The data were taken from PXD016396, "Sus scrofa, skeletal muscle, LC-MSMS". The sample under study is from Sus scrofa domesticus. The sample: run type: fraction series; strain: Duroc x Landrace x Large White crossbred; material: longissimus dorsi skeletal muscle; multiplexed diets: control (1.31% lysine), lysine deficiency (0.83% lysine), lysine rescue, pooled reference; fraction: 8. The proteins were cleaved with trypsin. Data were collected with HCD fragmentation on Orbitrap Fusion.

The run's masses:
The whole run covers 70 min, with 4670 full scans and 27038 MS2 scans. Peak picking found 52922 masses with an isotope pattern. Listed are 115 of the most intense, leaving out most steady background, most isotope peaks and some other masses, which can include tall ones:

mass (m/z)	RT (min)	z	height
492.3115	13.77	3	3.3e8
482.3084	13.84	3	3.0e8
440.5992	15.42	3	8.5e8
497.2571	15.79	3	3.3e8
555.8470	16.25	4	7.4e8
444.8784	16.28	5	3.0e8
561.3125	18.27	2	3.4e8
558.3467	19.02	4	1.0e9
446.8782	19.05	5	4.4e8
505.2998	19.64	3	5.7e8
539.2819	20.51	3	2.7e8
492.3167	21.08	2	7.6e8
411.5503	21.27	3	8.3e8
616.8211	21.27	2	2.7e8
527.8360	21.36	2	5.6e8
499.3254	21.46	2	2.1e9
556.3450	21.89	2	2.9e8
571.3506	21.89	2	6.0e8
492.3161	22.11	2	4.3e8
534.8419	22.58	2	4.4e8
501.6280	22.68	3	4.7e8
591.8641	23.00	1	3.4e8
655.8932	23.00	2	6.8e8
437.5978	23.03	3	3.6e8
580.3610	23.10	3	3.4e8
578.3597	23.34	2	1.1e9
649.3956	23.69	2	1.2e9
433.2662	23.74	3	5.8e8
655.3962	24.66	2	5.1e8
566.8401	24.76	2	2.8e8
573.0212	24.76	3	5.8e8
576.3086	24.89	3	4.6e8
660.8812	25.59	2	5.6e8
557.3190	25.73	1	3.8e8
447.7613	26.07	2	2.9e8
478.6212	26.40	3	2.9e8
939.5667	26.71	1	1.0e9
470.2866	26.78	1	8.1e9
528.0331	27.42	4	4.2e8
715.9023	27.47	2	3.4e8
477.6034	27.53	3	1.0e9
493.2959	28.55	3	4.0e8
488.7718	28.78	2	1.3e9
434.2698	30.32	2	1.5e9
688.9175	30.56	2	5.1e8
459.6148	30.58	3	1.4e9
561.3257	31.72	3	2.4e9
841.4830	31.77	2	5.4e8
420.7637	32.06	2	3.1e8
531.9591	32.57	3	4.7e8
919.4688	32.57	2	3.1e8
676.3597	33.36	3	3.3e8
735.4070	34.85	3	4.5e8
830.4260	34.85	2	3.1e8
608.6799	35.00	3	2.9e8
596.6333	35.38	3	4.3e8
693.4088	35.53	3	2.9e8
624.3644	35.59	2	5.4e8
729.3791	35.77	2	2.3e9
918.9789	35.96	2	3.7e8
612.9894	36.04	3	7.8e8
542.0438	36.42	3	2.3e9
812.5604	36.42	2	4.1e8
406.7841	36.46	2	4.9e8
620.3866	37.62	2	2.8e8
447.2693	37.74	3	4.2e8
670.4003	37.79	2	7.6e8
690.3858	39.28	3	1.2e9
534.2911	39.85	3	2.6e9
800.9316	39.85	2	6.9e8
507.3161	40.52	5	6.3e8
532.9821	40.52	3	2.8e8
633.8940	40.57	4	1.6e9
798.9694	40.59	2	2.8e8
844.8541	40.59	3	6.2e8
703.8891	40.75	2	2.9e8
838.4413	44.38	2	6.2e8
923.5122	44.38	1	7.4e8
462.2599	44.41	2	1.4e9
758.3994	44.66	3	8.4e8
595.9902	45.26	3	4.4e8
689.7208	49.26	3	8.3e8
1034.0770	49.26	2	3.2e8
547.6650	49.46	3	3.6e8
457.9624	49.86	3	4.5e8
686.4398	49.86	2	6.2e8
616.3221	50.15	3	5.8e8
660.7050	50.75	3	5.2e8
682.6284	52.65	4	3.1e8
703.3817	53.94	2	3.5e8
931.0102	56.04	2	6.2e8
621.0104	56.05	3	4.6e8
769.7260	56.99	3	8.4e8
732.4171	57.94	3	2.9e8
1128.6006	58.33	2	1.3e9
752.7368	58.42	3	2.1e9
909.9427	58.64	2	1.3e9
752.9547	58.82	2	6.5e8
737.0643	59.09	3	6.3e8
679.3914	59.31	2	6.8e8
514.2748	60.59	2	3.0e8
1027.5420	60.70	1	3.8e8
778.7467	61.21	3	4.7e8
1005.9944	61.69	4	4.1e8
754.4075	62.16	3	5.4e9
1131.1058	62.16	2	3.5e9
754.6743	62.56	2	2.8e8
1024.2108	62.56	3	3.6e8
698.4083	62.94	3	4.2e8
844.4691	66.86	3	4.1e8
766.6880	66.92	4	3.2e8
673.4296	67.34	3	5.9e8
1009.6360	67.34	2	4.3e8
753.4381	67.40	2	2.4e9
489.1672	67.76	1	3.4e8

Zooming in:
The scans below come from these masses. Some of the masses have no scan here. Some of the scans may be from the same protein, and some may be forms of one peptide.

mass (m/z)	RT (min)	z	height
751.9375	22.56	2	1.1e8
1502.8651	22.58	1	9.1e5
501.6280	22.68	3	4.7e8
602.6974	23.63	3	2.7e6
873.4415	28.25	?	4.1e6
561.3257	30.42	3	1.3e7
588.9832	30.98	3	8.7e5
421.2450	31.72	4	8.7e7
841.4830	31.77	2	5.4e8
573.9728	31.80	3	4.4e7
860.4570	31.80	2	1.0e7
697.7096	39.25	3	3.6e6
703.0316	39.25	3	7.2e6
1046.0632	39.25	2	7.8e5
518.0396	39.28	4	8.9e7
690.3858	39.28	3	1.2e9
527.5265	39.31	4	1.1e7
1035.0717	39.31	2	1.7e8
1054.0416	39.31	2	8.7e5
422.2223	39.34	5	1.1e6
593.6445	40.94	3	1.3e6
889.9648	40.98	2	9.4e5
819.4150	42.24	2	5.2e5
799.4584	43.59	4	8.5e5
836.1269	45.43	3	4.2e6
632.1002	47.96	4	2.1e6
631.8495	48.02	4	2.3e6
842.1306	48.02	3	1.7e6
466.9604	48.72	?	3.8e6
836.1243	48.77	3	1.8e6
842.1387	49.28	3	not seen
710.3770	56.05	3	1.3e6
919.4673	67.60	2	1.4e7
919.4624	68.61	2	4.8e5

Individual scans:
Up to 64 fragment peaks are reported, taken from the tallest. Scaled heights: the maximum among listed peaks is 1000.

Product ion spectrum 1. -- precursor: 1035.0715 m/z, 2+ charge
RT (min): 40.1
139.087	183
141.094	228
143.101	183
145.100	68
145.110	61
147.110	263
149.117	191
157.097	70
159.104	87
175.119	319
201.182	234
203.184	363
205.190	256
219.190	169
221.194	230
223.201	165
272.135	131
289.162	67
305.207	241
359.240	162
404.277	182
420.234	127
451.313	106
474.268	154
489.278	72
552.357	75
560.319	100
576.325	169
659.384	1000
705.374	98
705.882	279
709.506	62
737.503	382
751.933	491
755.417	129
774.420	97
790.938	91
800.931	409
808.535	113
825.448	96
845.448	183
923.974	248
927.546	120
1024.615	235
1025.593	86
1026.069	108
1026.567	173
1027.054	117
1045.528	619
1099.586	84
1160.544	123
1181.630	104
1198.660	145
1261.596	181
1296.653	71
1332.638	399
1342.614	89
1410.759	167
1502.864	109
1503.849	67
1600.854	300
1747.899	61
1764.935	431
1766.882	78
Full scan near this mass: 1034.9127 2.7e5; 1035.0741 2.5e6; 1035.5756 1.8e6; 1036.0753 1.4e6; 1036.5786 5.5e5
Interpretation: [+304.2054]-K[+304.2054]ATDAEADVASLNR, 99%
Peak identities: y1 175.119, y2 289.162, y4 489.278, y5 560.319, y6 659.384, y7 774.420, y8 845.448, y10 1045.528, y11 1160.544, y12 1261.596, y13 1332.638, b1 737.503, b2 808.535, b4 1024.615, b8 1410.759, b8^2 705.882, b9^2 755.417, b10^2 790.938, y2-NH3 272.135, b11-H2O^2 825.448, a1 709.506, parent-H2O^2 1026.069, parent-NH3^2 1026.567

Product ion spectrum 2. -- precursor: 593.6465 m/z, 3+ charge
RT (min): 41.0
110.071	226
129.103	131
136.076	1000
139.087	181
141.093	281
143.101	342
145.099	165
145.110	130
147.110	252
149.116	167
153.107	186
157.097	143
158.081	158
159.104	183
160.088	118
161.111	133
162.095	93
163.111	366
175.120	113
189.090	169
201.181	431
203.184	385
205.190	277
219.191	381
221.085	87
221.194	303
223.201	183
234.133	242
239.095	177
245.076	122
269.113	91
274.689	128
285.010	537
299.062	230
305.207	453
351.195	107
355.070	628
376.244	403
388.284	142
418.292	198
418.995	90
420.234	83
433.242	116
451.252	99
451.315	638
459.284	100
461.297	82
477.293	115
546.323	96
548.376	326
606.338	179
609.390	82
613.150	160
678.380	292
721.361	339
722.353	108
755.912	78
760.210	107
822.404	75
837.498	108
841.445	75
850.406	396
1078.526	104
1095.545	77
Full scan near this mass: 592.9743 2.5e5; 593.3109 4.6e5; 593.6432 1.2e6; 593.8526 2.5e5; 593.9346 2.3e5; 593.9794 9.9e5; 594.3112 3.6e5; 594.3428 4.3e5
Interpretation: [+304.2054]-ATEDELDK[+304.2054]YS, 99%
Peak identities: y2 269.113, b1 376.244, b2 477.293, b3 606.338, b4 721.361, b5 850.406, b7 1078.526, b8^2 755.912, b2-H2O 459.284, Y immonium 136.076

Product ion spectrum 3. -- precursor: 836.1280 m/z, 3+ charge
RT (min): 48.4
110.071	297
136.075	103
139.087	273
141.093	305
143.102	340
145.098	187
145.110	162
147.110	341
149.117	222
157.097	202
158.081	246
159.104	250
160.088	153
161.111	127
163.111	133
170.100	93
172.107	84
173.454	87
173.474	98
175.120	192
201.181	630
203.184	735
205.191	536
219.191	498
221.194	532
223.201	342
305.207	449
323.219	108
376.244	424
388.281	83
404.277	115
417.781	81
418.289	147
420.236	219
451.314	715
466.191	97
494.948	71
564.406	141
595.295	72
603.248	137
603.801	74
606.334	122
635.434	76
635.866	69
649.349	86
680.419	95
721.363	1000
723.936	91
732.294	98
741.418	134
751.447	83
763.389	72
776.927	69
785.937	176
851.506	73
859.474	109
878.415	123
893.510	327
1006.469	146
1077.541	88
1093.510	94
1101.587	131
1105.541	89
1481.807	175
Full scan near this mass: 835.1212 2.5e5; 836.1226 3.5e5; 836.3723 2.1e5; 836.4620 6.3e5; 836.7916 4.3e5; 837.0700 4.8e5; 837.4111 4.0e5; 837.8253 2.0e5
Compared with scan 2, this peptide measures about 727.44 Da heavier. The peaks in common include that scan's b1, b3 and b4.
Interpretation: [+304.2054]-ATEDELD[-18.0106]K[+304.2054]YSEALK[+304.2054], 50%; or [+304.2054]-ATEDE[-18.0106]LDK[+304.2054]YSEALK[+304.2054], 35%
Positional isomers that this scan does not fully resolve.
Peak identities (best match): y1 451.314, y3 635.434, y5 851.506, y7^2 723.936, y10^2 893.510, b1 376.244, b3 606.334, b4 721.363, Y immonium 136.075, intact tag 305.207

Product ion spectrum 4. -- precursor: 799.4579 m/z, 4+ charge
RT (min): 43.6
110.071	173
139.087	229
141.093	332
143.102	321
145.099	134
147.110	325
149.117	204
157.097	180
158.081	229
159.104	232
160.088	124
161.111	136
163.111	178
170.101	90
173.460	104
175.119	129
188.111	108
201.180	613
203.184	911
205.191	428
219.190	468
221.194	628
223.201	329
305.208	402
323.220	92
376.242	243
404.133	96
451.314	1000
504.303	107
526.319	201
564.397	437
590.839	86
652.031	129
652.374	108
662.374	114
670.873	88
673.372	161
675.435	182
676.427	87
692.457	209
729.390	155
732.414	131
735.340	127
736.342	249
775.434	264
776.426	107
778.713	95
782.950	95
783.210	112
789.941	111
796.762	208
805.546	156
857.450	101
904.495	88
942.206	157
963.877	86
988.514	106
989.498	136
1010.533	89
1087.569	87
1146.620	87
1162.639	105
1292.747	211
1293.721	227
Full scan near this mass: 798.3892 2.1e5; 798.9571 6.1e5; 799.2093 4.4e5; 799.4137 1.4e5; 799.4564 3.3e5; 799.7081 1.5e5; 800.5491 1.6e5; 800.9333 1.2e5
Interpretation: [+304.2054]-AQK[+304.2054]DEEK[+304.2054]M[+15.9949]EIQEIQLK[+304.2054] picked at isotope +2, 95%
Peak identities: y1 451.314, y2 564.397, y3 692.457, y4 805.546, b1 376.242, b2 504.303, b4^2 526.319, b5^2 590.839, b9^3 673.372, b12^3 796.762, y3-NH3 675.435, b5-H2O 1162.639

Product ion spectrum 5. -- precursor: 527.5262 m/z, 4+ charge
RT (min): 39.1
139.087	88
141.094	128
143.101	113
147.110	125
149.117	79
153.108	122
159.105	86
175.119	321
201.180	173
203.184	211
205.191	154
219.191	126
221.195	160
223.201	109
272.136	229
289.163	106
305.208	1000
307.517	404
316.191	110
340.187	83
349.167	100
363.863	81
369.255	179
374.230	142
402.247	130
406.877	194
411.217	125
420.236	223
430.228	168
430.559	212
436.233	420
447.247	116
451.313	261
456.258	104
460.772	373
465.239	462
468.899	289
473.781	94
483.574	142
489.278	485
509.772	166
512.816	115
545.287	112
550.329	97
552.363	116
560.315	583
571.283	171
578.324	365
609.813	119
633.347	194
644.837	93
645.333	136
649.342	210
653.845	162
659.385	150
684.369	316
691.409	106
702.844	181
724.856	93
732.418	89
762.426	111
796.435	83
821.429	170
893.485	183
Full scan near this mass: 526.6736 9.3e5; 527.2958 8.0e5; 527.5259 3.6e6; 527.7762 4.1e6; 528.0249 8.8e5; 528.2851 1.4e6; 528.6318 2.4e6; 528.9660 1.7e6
Against scan 1, this peptide measures about 37.95 Da heavier. Shared peaks include that scan's y1, y2, y4, y5 and y6. Moved by the same mass, divided by the ion's charge: scan 1's b8^2 to 724.856.
Interpretation: [+304.2054]-K[+304.2054]ATDAEADVASLNR plus a calcium ion in place of two protons (+37.947 Da), site not determined, 90%
Peak identities: y1 175.119, y2 289.163, y3 402.247, y4 489.278, y5 560.315, y6 659.385, b1^2 369.255, b4^2 512.816, b8^2 724.856, y2-NH3 272.136

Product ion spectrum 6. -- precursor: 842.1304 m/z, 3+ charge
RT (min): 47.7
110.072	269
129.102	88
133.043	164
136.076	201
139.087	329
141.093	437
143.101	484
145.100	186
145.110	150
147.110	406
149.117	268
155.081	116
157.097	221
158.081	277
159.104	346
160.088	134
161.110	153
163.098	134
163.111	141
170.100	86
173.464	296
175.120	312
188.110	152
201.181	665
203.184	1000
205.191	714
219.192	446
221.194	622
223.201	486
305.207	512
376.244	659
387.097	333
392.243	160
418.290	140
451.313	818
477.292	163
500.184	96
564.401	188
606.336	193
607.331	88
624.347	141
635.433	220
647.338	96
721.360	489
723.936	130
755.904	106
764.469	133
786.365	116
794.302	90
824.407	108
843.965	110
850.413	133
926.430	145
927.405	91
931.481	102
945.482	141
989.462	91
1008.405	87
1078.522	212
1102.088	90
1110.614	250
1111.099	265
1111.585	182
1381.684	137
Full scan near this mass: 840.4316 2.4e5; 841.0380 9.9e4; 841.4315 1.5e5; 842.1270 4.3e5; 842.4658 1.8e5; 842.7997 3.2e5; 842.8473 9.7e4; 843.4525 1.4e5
Relative to scan 2, the neutral mass is about 745.45 Da heavier. Shared peaks include scan 2's b1, b2, b3, b4, b5, b7 and b8^2.
Interpretation: [+304.2054]-ATEDELDK[+304.2054]YSEALK[+304.2054], 99%
Peak identities: y1 451.313, y2 564.401, y3 635.433, y4 764.469, y7^2 723.936, b1 376.244, b2 477.292, b3 606.336, b4 721.360, b5 850.413, b7 1078.522, b8^2 755.904, b11^2 945.482, Y immonium 136.076, intact tag 305.207

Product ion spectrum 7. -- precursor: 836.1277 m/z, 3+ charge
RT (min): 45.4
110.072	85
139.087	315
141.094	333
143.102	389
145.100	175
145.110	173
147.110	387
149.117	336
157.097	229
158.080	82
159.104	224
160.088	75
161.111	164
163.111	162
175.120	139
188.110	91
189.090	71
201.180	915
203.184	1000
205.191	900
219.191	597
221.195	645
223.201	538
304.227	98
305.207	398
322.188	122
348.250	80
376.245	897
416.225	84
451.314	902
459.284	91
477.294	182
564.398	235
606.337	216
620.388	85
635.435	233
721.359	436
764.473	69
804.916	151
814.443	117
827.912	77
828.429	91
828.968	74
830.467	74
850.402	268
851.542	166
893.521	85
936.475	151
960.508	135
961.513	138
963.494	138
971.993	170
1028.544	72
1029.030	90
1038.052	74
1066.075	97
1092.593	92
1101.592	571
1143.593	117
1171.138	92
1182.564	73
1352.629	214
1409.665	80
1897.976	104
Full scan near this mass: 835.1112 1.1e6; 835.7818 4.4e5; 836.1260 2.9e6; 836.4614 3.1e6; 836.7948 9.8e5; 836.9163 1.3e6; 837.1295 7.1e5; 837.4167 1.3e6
Against scan 6, the neutral mass is about 18.01 Da lighter. The peaks in common include that scan's b2, b3, b4, b5, y1, y2, y3 and y4. Moved by the same mass, divided by the ion's charge: that scan's b11^2 to 936.475.
Interpretation: [+304.2054]-ATEDELD[-18.0106]K[+304.2054]YSEALK[+304.2054], 65%; or [+304.2054]-ATEDELDK[+304.2054]YS[-18.0106]EALK[+304.2054], 20%
Positional isomers that this scan does not fully resolve.
Peak identities (best match): y1 451.314, y2 564.398, y3 635.435, y4 764.473, y10^2 893.521, y13^2 1066.075, b1 376.245, b2 477.294, b3 606.337, b4 721.359, b5 850.402, b6 963.494, b9^2 828.429, b11^2 936.475, b12^2 971.993, b13^2 1028.544, b2-H2O 459.284, a1 348.250, parent-NH3^3 830.467

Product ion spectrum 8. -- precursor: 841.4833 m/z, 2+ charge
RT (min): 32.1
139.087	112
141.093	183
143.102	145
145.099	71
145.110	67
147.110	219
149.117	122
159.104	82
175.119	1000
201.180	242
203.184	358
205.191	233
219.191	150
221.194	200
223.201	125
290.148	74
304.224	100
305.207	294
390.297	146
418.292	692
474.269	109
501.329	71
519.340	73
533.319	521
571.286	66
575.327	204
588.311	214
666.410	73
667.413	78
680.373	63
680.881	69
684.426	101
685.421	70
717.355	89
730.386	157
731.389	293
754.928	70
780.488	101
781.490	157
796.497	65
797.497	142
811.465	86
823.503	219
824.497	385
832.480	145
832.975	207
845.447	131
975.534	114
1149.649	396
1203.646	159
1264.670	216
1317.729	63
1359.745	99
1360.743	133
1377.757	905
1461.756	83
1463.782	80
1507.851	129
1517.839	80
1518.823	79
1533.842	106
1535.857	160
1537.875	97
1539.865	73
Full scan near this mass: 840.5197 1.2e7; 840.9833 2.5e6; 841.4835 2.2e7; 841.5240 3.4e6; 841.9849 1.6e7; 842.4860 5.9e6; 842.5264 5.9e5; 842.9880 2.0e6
Interpretation: [+304.2054]-LDK[+304.2054]ENALDR, 60%; or [+304.2054]-LDK[+304.2054]ENAIDR, 40%
The sequence fits with Ile and with Leu.
Peak identities (best match): y1 175.119, y2 290.148, y4 474.269, y5 588.311, y6 717.355, y7 1149.649, y7^2 575.327, y8 1264.670, b1 418.292, b2 533.319, b8 1507.851, y5-NH3 571.286, a1 390.297, parent-H2O^2 832.480, parent-NH3^2 832.975

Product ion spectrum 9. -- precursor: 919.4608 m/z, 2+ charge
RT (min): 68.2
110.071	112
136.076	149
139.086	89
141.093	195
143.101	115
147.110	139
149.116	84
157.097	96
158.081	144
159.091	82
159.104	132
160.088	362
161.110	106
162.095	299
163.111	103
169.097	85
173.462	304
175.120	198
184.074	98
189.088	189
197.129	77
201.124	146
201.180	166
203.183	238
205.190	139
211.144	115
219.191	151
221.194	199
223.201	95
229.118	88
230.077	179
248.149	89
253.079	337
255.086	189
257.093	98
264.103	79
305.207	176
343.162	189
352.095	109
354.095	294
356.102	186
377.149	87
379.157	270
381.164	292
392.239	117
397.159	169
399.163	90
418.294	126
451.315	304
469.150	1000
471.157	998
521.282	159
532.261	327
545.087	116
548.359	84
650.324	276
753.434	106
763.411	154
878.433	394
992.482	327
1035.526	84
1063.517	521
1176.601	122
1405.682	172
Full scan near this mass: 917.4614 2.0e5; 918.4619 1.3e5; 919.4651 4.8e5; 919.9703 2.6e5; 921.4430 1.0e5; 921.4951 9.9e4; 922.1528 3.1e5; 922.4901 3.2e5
Interpretation: [+304.2054]-SEELDNALNDITSL, 99%
Peak identities: b1 392.239, b2 521.282, b3 650.324, b4 763.411, b5 878.433, b6 992.482, b7 1063.517, b8 1176.601, b10 1405.682, y2-H2O 201.124, a7 1035.526

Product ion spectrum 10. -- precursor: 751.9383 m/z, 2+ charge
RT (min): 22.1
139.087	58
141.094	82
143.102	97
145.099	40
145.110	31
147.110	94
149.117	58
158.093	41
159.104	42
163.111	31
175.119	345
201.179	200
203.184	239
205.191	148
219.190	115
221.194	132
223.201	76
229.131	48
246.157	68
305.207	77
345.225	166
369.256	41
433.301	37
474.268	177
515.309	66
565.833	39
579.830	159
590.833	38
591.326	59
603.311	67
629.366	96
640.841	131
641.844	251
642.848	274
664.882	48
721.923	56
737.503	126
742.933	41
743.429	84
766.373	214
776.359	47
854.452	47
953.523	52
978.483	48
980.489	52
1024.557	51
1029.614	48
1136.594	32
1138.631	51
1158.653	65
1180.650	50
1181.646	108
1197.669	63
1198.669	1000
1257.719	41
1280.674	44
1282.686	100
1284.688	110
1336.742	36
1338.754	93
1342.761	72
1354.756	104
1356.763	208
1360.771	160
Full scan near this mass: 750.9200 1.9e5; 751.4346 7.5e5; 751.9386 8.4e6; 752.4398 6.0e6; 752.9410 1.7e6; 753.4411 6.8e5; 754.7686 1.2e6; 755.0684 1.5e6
Interpretation: [+304.2054]-K[+304.2054]YEEVAR, 99%
Peak identities: y1 175.119, y2 246.157, y3 345.225, y4 474.268, y5 603.311, y6 766.373, b1 737.503, b3 1029.614, b4 1158.653, b4^2 579.830, b5 1257.719, b5^2 629.366, b6^2 664.882, y1-NH3 158.093, y2-NH3 229.131, parent-H2O^2 742.933, parent-NH3^2 743.429

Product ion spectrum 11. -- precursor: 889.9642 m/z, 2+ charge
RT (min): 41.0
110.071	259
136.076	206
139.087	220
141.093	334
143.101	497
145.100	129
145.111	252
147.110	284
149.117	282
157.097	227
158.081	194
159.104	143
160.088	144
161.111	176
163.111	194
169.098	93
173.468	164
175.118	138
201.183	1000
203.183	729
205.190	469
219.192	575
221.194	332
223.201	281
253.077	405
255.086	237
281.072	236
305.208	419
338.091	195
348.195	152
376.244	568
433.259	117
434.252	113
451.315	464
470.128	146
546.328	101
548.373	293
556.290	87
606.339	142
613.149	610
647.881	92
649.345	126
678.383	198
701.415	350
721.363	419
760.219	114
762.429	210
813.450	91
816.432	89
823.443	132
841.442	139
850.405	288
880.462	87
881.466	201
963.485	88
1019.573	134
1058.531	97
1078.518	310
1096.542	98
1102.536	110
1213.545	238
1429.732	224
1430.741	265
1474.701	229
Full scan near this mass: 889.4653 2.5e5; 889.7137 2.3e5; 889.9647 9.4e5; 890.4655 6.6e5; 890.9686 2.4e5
Same neutral mass as scan 2, in a different charge state and at about the same time. Shared peaks include that scan's b1, b3, b4, b5 and b7.
Interpretation: [+304.2054]-ATEDELDK[+304.2054]YS, 99%
Peak identities: y3 701.415, y4 816.432, b1 376.244, b3 606.339, b4 721.363, b5 850.405, b6 963.485, b7 1078.518, parent-NH3^2 881.466, Y immonium 136.076

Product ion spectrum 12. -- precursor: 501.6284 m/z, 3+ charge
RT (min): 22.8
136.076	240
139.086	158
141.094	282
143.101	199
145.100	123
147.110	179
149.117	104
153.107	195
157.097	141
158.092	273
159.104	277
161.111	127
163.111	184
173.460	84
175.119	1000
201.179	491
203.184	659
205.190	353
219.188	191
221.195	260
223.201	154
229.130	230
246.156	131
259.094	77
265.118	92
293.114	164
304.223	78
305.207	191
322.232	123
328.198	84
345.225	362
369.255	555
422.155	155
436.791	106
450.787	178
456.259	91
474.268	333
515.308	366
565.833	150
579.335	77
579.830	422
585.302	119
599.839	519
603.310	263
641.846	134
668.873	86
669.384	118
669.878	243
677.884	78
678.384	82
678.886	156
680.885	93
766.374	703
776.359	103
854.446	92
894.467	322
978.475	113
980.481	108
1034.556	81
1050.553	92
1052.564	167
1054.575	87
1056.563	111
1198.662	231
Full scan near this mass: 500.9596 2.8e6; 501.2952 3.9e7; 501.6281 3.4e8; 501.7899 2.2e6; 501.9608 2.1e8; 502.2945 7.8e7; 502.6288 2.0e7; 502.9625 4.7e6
The same neutral mass as scan 10, in a different charge state. Shared peaks include scan 10's b4^2, y1, y2, y3, y4, y5 and y6.
Interpretation: [+304.2054]-K[+304.2054]YEEVAR, 99%
Peak identities: y1 175.119, y2 246.156, y3 345.225, y4 474.268, y5 603.310, y6 766.374, b1^2 369.255, b2^2 450.787, b3^2 515.308, b4^2 579.830, y1-NH3 158.092, y2-NH3 229.130, y3-NH3 328.198, y4-H2O 456.259, y5-H2O 585.302, internal-YEE 422.155, Y immonium 136.076

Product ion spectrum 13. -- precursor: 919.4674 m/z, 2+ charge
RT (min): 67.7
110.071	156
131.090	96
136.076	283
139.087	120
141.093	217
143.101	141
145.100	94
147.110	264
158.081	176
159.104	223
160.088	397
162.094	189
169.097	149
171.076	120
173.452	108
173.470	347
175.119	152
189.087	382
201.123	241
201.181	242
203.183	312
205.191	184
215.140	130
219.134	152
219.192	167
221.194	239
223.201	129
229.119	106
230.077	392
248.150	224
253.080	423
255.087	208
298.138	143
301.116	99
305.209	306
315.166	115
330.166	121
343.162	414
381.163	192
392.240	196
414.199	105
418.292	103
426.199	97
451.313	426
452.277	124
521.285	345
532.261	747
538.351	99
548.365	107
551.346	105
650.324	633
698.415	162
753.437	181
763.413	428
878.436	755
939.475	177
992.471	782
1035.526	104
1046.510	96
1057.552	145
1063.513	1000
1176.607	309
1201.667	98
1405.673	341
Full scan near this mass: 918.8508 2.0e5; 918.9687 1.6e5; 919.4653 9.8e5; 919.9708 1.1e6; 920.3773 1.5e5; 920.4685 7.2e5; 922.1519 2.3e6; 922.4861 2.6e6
The same precursor as scan 9. Shared peaks include scan 9's b2, b3, b4, b5, b6, b7, b8 and b10.
Interpretation: [+304.2054]-SEELDNALNDITSL, 99%
Peak identities: y2 219.134, b1 392.240, b2 521.285, b3 650.324, b4 763.413, b5 878.436, b6 992.471, b7 1063.513, b8 1176.607, b10 1405.673, y2-H2O 201.123, b7-NH3 1046.510, a7 1035.526, internal-DIT 330.166, internal-LDN 343.162, internal-LDNA 414.199, intact tag 305.209

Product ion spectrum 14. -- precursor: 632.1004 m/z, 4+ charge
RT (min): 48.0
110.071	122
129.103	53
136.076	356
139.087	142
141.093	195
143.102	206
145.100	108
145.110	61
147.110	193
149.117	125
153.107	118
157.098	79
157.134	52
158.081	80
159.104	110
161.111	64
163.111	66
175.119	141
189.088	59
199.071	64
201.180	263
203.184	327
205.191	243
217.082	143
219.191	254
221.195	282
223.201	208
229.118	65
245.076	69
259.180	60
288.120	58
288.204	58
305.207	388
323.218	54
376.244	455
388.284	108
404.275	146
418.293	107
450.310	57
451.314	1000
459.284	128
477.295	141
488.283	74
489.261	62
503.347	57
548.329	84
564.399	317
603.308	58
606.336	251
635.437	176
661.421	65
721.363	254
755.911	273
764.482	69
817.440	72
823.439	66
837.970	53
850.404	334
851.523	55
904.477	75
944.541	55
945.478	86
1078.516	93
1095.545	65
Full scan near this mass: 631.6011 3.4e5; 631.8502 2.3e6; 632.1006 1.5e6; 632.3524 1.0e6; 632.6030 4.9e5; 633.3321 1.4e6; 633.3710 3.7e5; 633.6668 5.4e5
Interpretation: [+304.2054]-ATEDELDK[+304.2054]YSEALK[+304.2054] picked at isotope +1, 99%
Peak identities: y1 451.314, y2 564.399, y3 635.437, y4 764.482, b1 376.244, b2 477.295, b3 606.336, b4 721.363, b5 850.404, b7 1078.516, b8^2 755.911, b11^2 945.478, b2-H2O 459.284, internal-SE-H2O 199.071, internal-SE 217.082, internal-LD 229.118, internal-ED 245.076, internal-SEA 288.120, internal-DK[+304.2054] 548.329, Y immonium 136.076

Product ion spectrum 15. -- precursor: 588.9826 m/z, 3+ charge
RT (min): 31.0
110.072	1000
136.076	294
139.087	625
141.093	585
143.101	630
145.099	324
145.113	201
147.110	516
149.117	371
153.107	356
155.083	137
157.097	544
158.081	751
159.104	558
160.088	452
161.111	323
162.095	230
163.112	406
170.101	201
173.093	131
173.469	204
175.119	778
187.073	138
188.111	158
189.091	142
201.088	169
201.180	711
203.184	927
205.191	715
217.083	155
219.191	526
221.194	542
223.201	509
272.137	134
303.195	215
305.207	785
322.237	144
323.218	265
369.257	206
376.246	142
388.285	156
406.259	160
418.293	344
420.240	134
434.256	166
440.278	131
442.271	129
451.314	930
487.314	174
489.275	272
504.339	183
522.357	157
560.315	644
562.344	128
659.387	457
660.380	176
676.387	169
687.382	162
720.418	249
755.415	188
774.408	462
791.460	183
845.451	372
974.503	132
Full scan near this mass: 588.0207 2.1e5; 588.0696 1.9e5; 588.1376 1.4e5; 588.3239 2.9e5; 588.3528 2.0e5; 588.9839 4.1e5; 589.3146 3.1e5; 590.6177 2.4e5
Against scan 1, this peptide measures about 304.20 Da lighter. Shared peaks include that scan's y1, y4, y5, y6, y7 and y8. Moved by the same mass: scan 1's b2 to 504.339, b4 to 720.418.
Interpretation: K[+304.2054]ATDAEADVASLNR, 95%
Peak identities: y1 175.119, y4 489.275, y5 560.315, y6 659.387, y7 774.408, y8 845.451, y9 974.503, b2 504.339, b3^2 303.195, b4 720.418, b5 791.460, y2-NH3 272.137, b2-NH3 487.314

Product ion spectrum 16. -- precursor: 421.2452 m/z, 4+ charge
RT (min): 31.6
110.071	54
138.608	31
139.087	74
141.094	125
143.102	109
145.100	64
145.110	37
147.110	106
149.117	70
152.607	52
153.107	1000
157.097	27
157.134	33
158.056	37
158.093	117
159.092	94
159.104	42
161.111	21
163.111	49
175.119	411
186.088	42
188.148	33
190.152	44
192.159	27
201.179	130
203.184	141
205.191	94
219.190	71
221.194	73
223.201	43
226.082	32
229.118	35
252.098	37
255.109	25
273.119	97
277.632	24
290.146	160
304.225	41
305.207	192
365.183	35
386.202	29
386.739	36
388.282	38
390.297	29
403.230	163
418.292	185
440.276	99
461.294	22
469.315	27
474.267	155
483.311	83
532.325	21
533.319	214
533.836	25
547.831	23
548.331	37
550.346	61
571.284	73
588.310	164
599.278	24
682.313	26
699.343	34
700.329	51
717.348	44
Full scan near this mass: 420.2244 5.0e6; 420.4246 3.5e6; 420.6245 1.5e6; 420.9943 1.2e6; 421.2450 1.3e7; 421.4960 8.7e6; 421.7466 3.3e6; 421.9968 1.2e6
Interpretation: [+304.2054]-LDK[+304.2054]ENALDR, 60%; or [+304.2054]-LDK[+304.2054]ENAIDR, 40%
The sequence fits with Ile and with Leu.
Peak identities (best match): y1 175.119, y2 290.146, y3 403.230, y4 474.267, y5 588.310, y6 717.348, b1 418.292, b2 533.319, b3^2 483.311, b4^2 547.831, y1-NH3 158.093, y2-NH3 273.119, y3-NH3 386.202, y5-NH3 571.284, y6-H2O 699.343, y6-NH3 700.329, a1 390.297

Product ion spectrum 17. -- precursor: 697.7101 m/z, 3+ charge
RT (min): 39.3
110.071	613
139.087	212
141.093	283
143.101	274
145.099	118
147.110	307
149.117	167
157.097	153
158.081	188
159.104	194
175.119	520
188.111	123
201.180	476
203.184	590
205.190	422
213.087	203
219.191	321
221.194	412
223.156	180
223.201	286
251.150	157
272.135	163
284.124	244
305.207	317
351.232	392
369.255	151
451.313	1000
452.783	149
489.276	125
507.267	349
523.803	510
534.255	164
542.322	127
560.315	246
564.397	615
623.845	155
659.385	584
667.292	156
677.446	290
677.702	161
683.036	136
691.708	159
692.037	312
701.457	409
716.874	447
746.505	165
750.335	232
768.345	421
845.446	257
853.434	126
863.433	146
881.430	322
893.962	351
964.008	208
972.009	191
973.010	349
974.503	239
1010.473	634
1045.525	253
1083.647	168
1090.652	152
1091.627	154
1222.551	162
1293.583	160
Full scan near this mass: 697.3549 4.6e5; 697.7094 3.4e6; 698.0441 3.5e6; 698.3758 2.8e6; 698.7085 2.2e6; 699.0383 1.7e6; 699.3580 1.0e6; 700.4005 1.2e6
Relative to scan 1, this peptide measures about 21.98 Da heavier. Shared peaks include that scan's y1, y4, y5, y6, y8 and y10. Moved by the same mass, divided by the ion's charge: scan 1's b8^2 to 716.874.
Interpretation: [+304.2054]-K[+304.2054]ATDAEADVASLNR, carrying a sodium ion in place of a proton (+21.982 Da) at an undetermined site, 90%
Peak identities: y1 175.119, y4 489.276, y5 560.315, y6 659.385, y8 845.446, y9 974.503, y10 1045.525, b1^2 369.255, b4^2 523.803, b6^2 623.845, b8^2 716.874, y2-NH3 272.135, parent-H2O^3 691.708, parent-NH3^3 692.037

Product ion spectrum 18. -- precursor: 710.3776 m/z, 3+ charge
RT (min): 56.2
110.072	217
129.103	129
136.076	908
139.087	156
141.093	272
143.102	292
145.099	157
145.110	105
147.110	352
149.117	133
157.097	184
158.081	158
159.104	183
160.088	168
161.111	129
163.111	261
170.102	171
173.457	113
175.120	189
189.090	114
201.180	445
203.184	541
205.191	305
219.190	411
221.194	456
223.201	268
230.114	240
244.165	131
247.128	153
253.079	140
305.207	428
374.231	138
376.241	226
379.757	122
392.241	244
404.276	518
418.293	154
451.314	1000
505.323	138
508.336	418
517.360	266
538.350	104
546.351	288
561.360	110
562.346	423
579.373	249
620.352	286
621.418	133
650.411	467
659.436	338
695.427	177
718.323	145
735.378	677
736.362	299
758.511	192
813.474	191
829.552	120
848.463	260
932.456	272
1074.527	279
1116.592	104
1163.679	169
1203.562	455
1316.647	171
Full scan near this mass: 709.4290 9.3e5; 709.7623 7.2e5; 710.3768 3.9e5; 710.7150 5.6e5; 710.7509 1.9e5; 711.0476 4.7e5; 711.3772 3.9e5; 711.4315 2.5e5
Interpretation: [+304.2054]-SIDDLED[-18.0106]ELYAQK[+304.2054], 50%; or [+304.2054]-SIDDLE[-18.0106]DELYAQK[+304.2054], 35%
Positional isomers that this scan does not fully resolve.
Peak identities (best match): y1 451.314, y2 579.373, y3 650.411, y4 813.474, b1 392.241, b2 505.323, b3 620.352, b4 735.378, b5 848.463, b7 1074.527, b8 1203.562, b9 1316.647, y2-H2O 561.360, y2-NH3 562.346, Y immonium 136.076

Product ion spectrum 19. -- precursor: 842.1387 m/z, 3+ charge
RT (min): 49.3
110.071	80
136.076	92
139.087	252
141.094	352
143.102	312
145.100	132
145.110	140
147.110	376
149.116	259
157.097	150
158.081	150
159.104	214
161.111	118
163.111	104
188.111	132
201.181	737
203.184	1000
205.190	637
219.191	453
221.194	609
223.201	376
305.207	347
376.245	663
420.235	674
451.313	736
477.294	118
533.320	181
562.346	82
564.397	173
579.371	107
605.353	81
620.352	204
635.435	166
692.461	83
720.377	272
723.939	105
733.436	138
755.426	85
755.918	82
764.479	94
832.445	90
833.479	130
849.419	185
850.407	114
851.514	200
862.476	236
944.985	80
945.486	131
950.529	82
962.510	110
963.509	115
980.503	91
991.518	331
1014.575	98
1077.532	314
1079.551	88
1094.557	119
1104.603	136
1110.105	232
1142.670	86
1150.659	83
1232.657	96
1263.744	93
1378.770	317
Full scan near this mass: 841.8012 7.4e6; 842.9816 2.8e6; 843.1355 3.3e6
The same precursor as scan 6, but 2 min later. The peaks in common include that scan's b5, b8^2, b11^2, y1, y2, y3, y4 and y7^2.
Interpretation: [+304.2054]-ATEDELDK[+304.2054]YSEALK[+304.2054], 99%
Peak identities: y1 451.313, y2 564.397, y3 635.435, y4 764.479, y5 851.514, y6 1014.575, y7^2 723.939, b1 376.245, b2 477.294, b5 850.407, b6 963.509, b8^2 755.918, b11^2 945.486, Y immonium 136.076

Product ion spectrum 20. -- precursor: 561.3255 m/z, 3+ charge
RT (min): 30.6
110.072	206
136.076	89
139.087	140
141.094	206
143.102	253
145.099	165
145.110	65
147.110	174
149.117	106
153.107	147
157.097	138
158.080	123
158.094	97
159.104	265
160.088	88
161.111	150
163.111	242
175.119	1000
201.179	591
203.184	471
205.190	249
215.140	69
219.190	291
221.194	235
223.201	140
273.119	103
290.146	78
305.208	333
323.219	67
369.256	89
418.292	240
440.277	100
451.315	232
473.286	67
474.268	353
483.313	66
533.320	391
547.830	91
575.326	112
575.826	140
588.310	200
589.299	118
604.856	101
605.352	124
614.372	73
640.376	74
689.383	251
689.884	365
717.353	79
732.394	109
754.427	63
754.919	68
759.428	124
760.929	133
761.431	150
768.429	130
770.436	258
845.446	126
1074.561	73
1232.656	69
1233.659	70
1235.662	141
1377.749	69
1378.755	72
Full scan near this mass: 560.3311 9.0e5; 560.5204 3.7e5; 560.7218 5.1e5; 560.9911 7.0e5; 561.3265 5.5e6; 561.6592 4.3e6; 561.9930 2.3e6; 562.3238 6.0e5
Interpretation: [+304.2054]-LDK[+304.2054]ENALDR, 60%; or [+304.2054]-LDK[+304.2054]ENAIDR, 40%
The sequence fits with Ile and with Leu.
Peak identities (best match): y1 175.119, y2 290.146, y4 474.268, y5 588.310, y6 717.353, y7^2 575.326, b1 418.292, b2 533.320, b3^2 483.313, b4^2 547.830, b5^2 604.856, b6^2 640.376, b8^2 754.427, y1-NH3 158.094, y2-NH3 273.119, y7^2+i 575.826, b5^2+i 605.352

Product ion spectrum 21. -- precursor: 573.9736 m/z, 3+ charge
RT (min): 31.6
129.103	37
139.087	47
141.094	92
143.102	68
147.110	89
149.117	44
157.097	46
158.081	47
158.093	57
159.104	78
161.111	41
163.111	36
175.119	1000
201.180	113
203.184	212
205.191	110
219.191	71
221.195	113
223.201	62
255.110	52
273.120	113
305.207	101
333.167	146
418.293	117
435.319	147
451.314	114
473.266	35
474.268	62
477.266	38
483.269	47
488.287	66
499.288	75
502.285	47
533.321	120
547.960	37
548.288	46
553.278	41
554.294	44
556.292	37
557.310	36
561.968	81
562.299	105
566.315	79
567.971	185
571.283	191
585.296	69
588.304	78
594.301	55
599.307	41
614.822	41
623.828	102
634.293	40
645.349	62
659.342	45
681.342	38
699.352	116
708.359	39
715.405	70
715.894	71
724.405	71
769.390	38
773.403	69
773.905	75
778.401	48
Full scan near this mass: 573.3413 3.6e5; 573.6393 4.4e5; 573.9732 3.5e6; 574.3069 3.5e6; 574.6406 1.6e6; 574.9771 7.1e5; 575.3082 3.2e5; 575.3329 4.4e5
Interpretation: [+304.2054]-LDK[+304.2054]ENALDR plus a calcium ion in place of two protons (+37.947 Da), site not determined, 75%; or [+304.2054]-LDK[+304.2054]ENAIDR with a calcium ion in place of two protons (+37.947 Da); the site is not settled, 15%
The sequence fits with Ile and with Leu.
Peak identities (best match): y1 175.119, y4 474.268, y5 588.304, y7^2 594.301, b1 418.293, b2 533.321, b5^2 623.828, b6^2 659.342, b7^2 715.894, b8^2 773.403, y1-NH3 158.093, y2-NH3 273.120, y5-NH3 571.283, y7-H2O^2 585.296, b5-H2O^2 614.822, parent-H2O^3 567.971, b8^2+i 773.905

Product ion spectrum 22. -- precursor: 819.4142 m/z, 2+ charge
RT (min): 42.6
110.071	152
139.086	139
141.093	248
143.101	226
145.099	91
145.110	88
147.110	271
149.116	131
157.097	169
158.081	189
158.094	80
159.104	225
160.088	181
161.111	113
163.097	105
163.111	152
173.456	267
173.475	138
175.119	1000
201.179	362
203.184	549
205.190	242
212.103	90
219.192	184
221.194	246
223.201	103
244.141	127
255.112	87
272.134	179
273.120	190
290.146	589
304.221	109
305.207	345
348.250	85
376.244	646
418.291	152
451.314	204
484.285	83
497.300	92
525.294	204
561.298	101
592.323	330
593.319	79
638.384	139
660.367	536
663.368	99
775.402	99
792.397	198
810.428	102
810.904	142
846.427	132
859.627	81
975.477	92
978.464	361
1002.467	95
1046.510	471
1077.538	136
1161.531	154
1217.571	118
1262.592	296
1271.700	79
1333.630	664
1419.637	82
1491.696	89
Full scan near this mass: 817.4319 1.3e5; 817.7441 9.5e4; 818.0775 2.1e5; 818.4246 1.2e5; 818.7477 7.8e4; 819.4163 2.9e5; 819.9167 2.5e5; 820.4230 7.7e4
Interpretation: [+304.2054]-ATDAEADVASLN[+0.9840]R, 99%
Peak identities: y1 175.119, y2 290.146, y5 561.298, y6 660.367, y7 775.402, y8 846.427, y9 975.477, y10 1046.510, y11 1161.531, y12 1262.592, b1 376.244, b3 592.323, b4 663.368, b5 792.397, b7 978.464, b8 1077.538, y1-NH3 158.094, y2-H2O 272.134, y2-NH3 273.120, a1 348.250, parent-H2O^2 810.428, parent-NH3^2 810.904

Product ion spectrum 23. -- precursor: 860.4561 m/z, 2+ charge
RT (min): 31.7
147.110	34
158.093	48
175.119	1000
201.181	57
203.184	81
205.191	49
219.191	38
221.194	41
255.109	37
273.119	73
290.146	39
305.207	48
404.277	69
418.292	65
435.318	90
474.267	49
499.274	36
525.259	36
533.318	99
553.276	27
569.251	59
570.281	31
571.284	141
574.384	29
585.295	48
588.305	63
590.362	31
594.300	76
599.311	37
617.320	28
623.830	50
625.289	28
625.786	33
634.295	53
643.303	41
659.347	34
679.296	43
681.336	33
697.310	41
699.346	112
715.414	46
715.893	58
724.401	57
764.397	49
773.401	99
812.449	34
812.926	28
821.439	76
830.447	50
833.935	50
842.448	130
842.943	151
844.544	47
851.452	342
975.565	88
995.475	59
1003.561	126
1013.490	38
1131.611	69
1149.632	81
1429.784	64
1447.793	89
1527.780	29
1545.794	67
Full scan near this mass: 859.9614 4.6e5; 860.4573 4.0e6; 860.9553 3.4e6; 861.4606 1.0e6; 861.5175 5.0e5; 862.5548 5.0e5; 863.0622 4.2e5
Interpretation: [+304.2054]-LDK[+304.2054]ENALDR with a calcium ion in place of two protons (+37.947 Da) (unlocalised), 75%; or [+304.2054]-LDK[+304.2054]ENAIDR with a calcium ion in place of two protons (+37.947 Da); the site is not settled, 15%
The sequence fits with Ile and with Leu.
Peak identities (best match): y1 175.119, y2 290.146, y4 474.267, y5 588.305, y7 1149.632, b1 418.292, b3 1003.561, b5^2 623.830, b6^2 659.347, b7^2 715.893, b8 1545.794, b8^2 773.401, y1-NH3 158.093, y2-NH3 273.119, y5-NH3 571.284, y6-H2O 699.346, y8-NH3^2 643.303, b8-H2O 1527.780, b8-H2O^2 764.397, a3 975.565, parent-H2O^2 851.452

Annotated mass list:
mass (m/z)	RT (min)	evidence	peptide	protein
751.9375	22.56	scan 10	[+304.2054]-K[+304.2054]YEEVAR	TPM1 (or a close relative)
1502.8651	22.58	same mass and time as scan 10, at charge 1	[+304.2054]-K[+304.2054]YEEVAR	TPM1 (or a close relative)
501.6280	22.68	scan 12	[+304.2054]-K[+304.2054]YEEVAR	TPM1 (or a close relative)
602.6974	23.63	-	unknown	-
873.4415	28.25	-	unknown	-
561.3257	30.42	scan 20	[+304.2054]-LDK[+304.2054]ENALDR (I or L uncertain)	TPM1 (or a close relative)
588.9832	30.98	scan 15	K[+304.2054]ATDAEADVASLNR	TPM1
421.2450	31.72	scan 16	[+304.2054]-LDK[+304.2054]ENALDR (I or L uncertain)	TPM1 (or a close relative)
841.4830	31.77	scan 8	[+304.2054]-LDK[+304.2054]ENALDR (I or L uncertain)	TPM1 (or a close relative)
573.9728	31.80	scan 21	[+304.2054]-LDK[+304.2054]ENALDR plus a calcium ion in place of two protons (+37.947 Da), site not determined (I or L uncertain)	TPM1 (or a close relative)
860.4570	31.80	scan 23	[+304.2054]-LDK[+304.2054]ENALDR with a calcium ion in place of two protons (+37.947 Da) (unlocalised) (I or L uncertain)	TPM1 (or a close relative)
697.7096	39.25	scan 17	[+304.2054]-K[+304.2054]ATDAEADVASLNR and a sodium ion in place of a proton (+21.982 Da), position not fixed by the fragments	TPM1
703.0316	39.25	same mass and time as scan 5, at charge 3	[+304.2054]-K[+304.2054]ATDAEADVASLNR, carrying a calcium ion in place of two protons (+37.947 Da) at an undetermined site	TPM1
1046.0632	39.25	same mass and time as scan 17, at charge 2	[+304.2054]-K[+304.2054]ATDAEADVASLNR plus a sodium ion in place of a proton (+21.982 Da), site not determined	TPM1
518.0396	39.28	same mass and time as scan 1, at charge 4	[+304.2054]-K[+304.2054]ATDAEADVASLNR	TPM1
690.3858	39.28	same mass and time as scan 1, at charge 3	[+304.2054]-K[+304.2054]ATDAEADVASLNR	TPM1
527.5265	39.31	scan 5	[+304.2054]-K[+304.2054]ATDAEADVASLNR with a calcium ion in place of two protons (+37.947 Da) (unlocalised)	TPM1
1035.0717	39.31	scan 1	[+304.2054]-K[+304.2054]ATDAEADVASLNR	TPM1
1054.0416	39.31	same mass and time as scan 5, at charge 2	[+304.2054]-K[+304.2054]ATDAEADVASLNR and a calcium ion in place of two protons (+37.947 Da), position not fixed by the fragments	TPM1
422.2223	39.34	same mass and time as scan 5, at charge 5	[+304.2054]-K[+304.2054]ATDAEADVASLNR, carrying a calcium ion in place of two protons (+37.947 Da) at an undetermined site	TPM1
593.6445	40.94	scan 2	[+304.2054]-ATEDELDK[+304.2054]YS	TPM1
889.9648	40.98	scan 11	[+304.2054]-ATEDELDK[+304.2054]YS	TPM1
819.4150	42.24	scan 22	[+304.2054]-ATDAEADVASLN[+0.9840]R	TPM1
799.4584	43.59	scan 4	[+304.2054]-AQK[+304.2054]DEEK[+304.2054]M[+15.9949]EIQEIQLK[+304.2054] picked at isotope +2	TPM1
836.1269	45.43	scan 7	[+304.2054]-ATEDELD[-18.0106]K[+304.2054]YSEALK[+304.2054] (site uncertain)	a variant or close relative of TPM1
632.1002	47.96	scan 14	[+304.2054]-ATEDELDK[+304.2054]YSEALK[+304.2054] picked at isotope +1	a variant or close relative of TPM1
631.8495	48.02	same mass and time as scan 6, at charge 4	[+304.2054]-ATEDELDK[+304.2054]YSEALK[+304.2054]	a variant or close relative of TPM1
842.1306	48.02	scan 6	[+304.2054]-ATEDELDK[+304.2054]YSEALK[+304.2054]	a variant or close relative of TPM1
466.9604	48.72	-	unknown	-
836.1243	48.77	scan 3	[+304.2054]-ATEDELD[-18.0106]K[+304.2054]YSEALK[+304.2054] (site uncertain)	a variant or close relative of TPM1
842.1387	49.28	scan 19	[+304.2054]-ATEDELDK[+304.2054]YSEALK[+304.2054]	a variant or close relative of TPM1
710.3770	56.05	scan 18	[+304.2054]-SIDDLED[-18.0106]ELYAQK[+304.2054] (site uncertain)	TPM1
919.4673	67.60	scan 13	[+304.2054]-SEELDNALNDITSL	a variant or close relative of TPM1
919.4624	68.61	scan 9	[+304.2054]-SEELDNALNDITSL	a variant or close relative of TPM1

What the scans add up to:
- Scans 1, 2, 3, 4, 5, 6, 7, 8, 9, 10, 11, 12, 13, 14, 15, 16, 17, 18, 19, 20, 21, 22 and 23: 9 peptides of Tropomyosin alpha-1 chain (TPM1, P42639) or of its close relatives.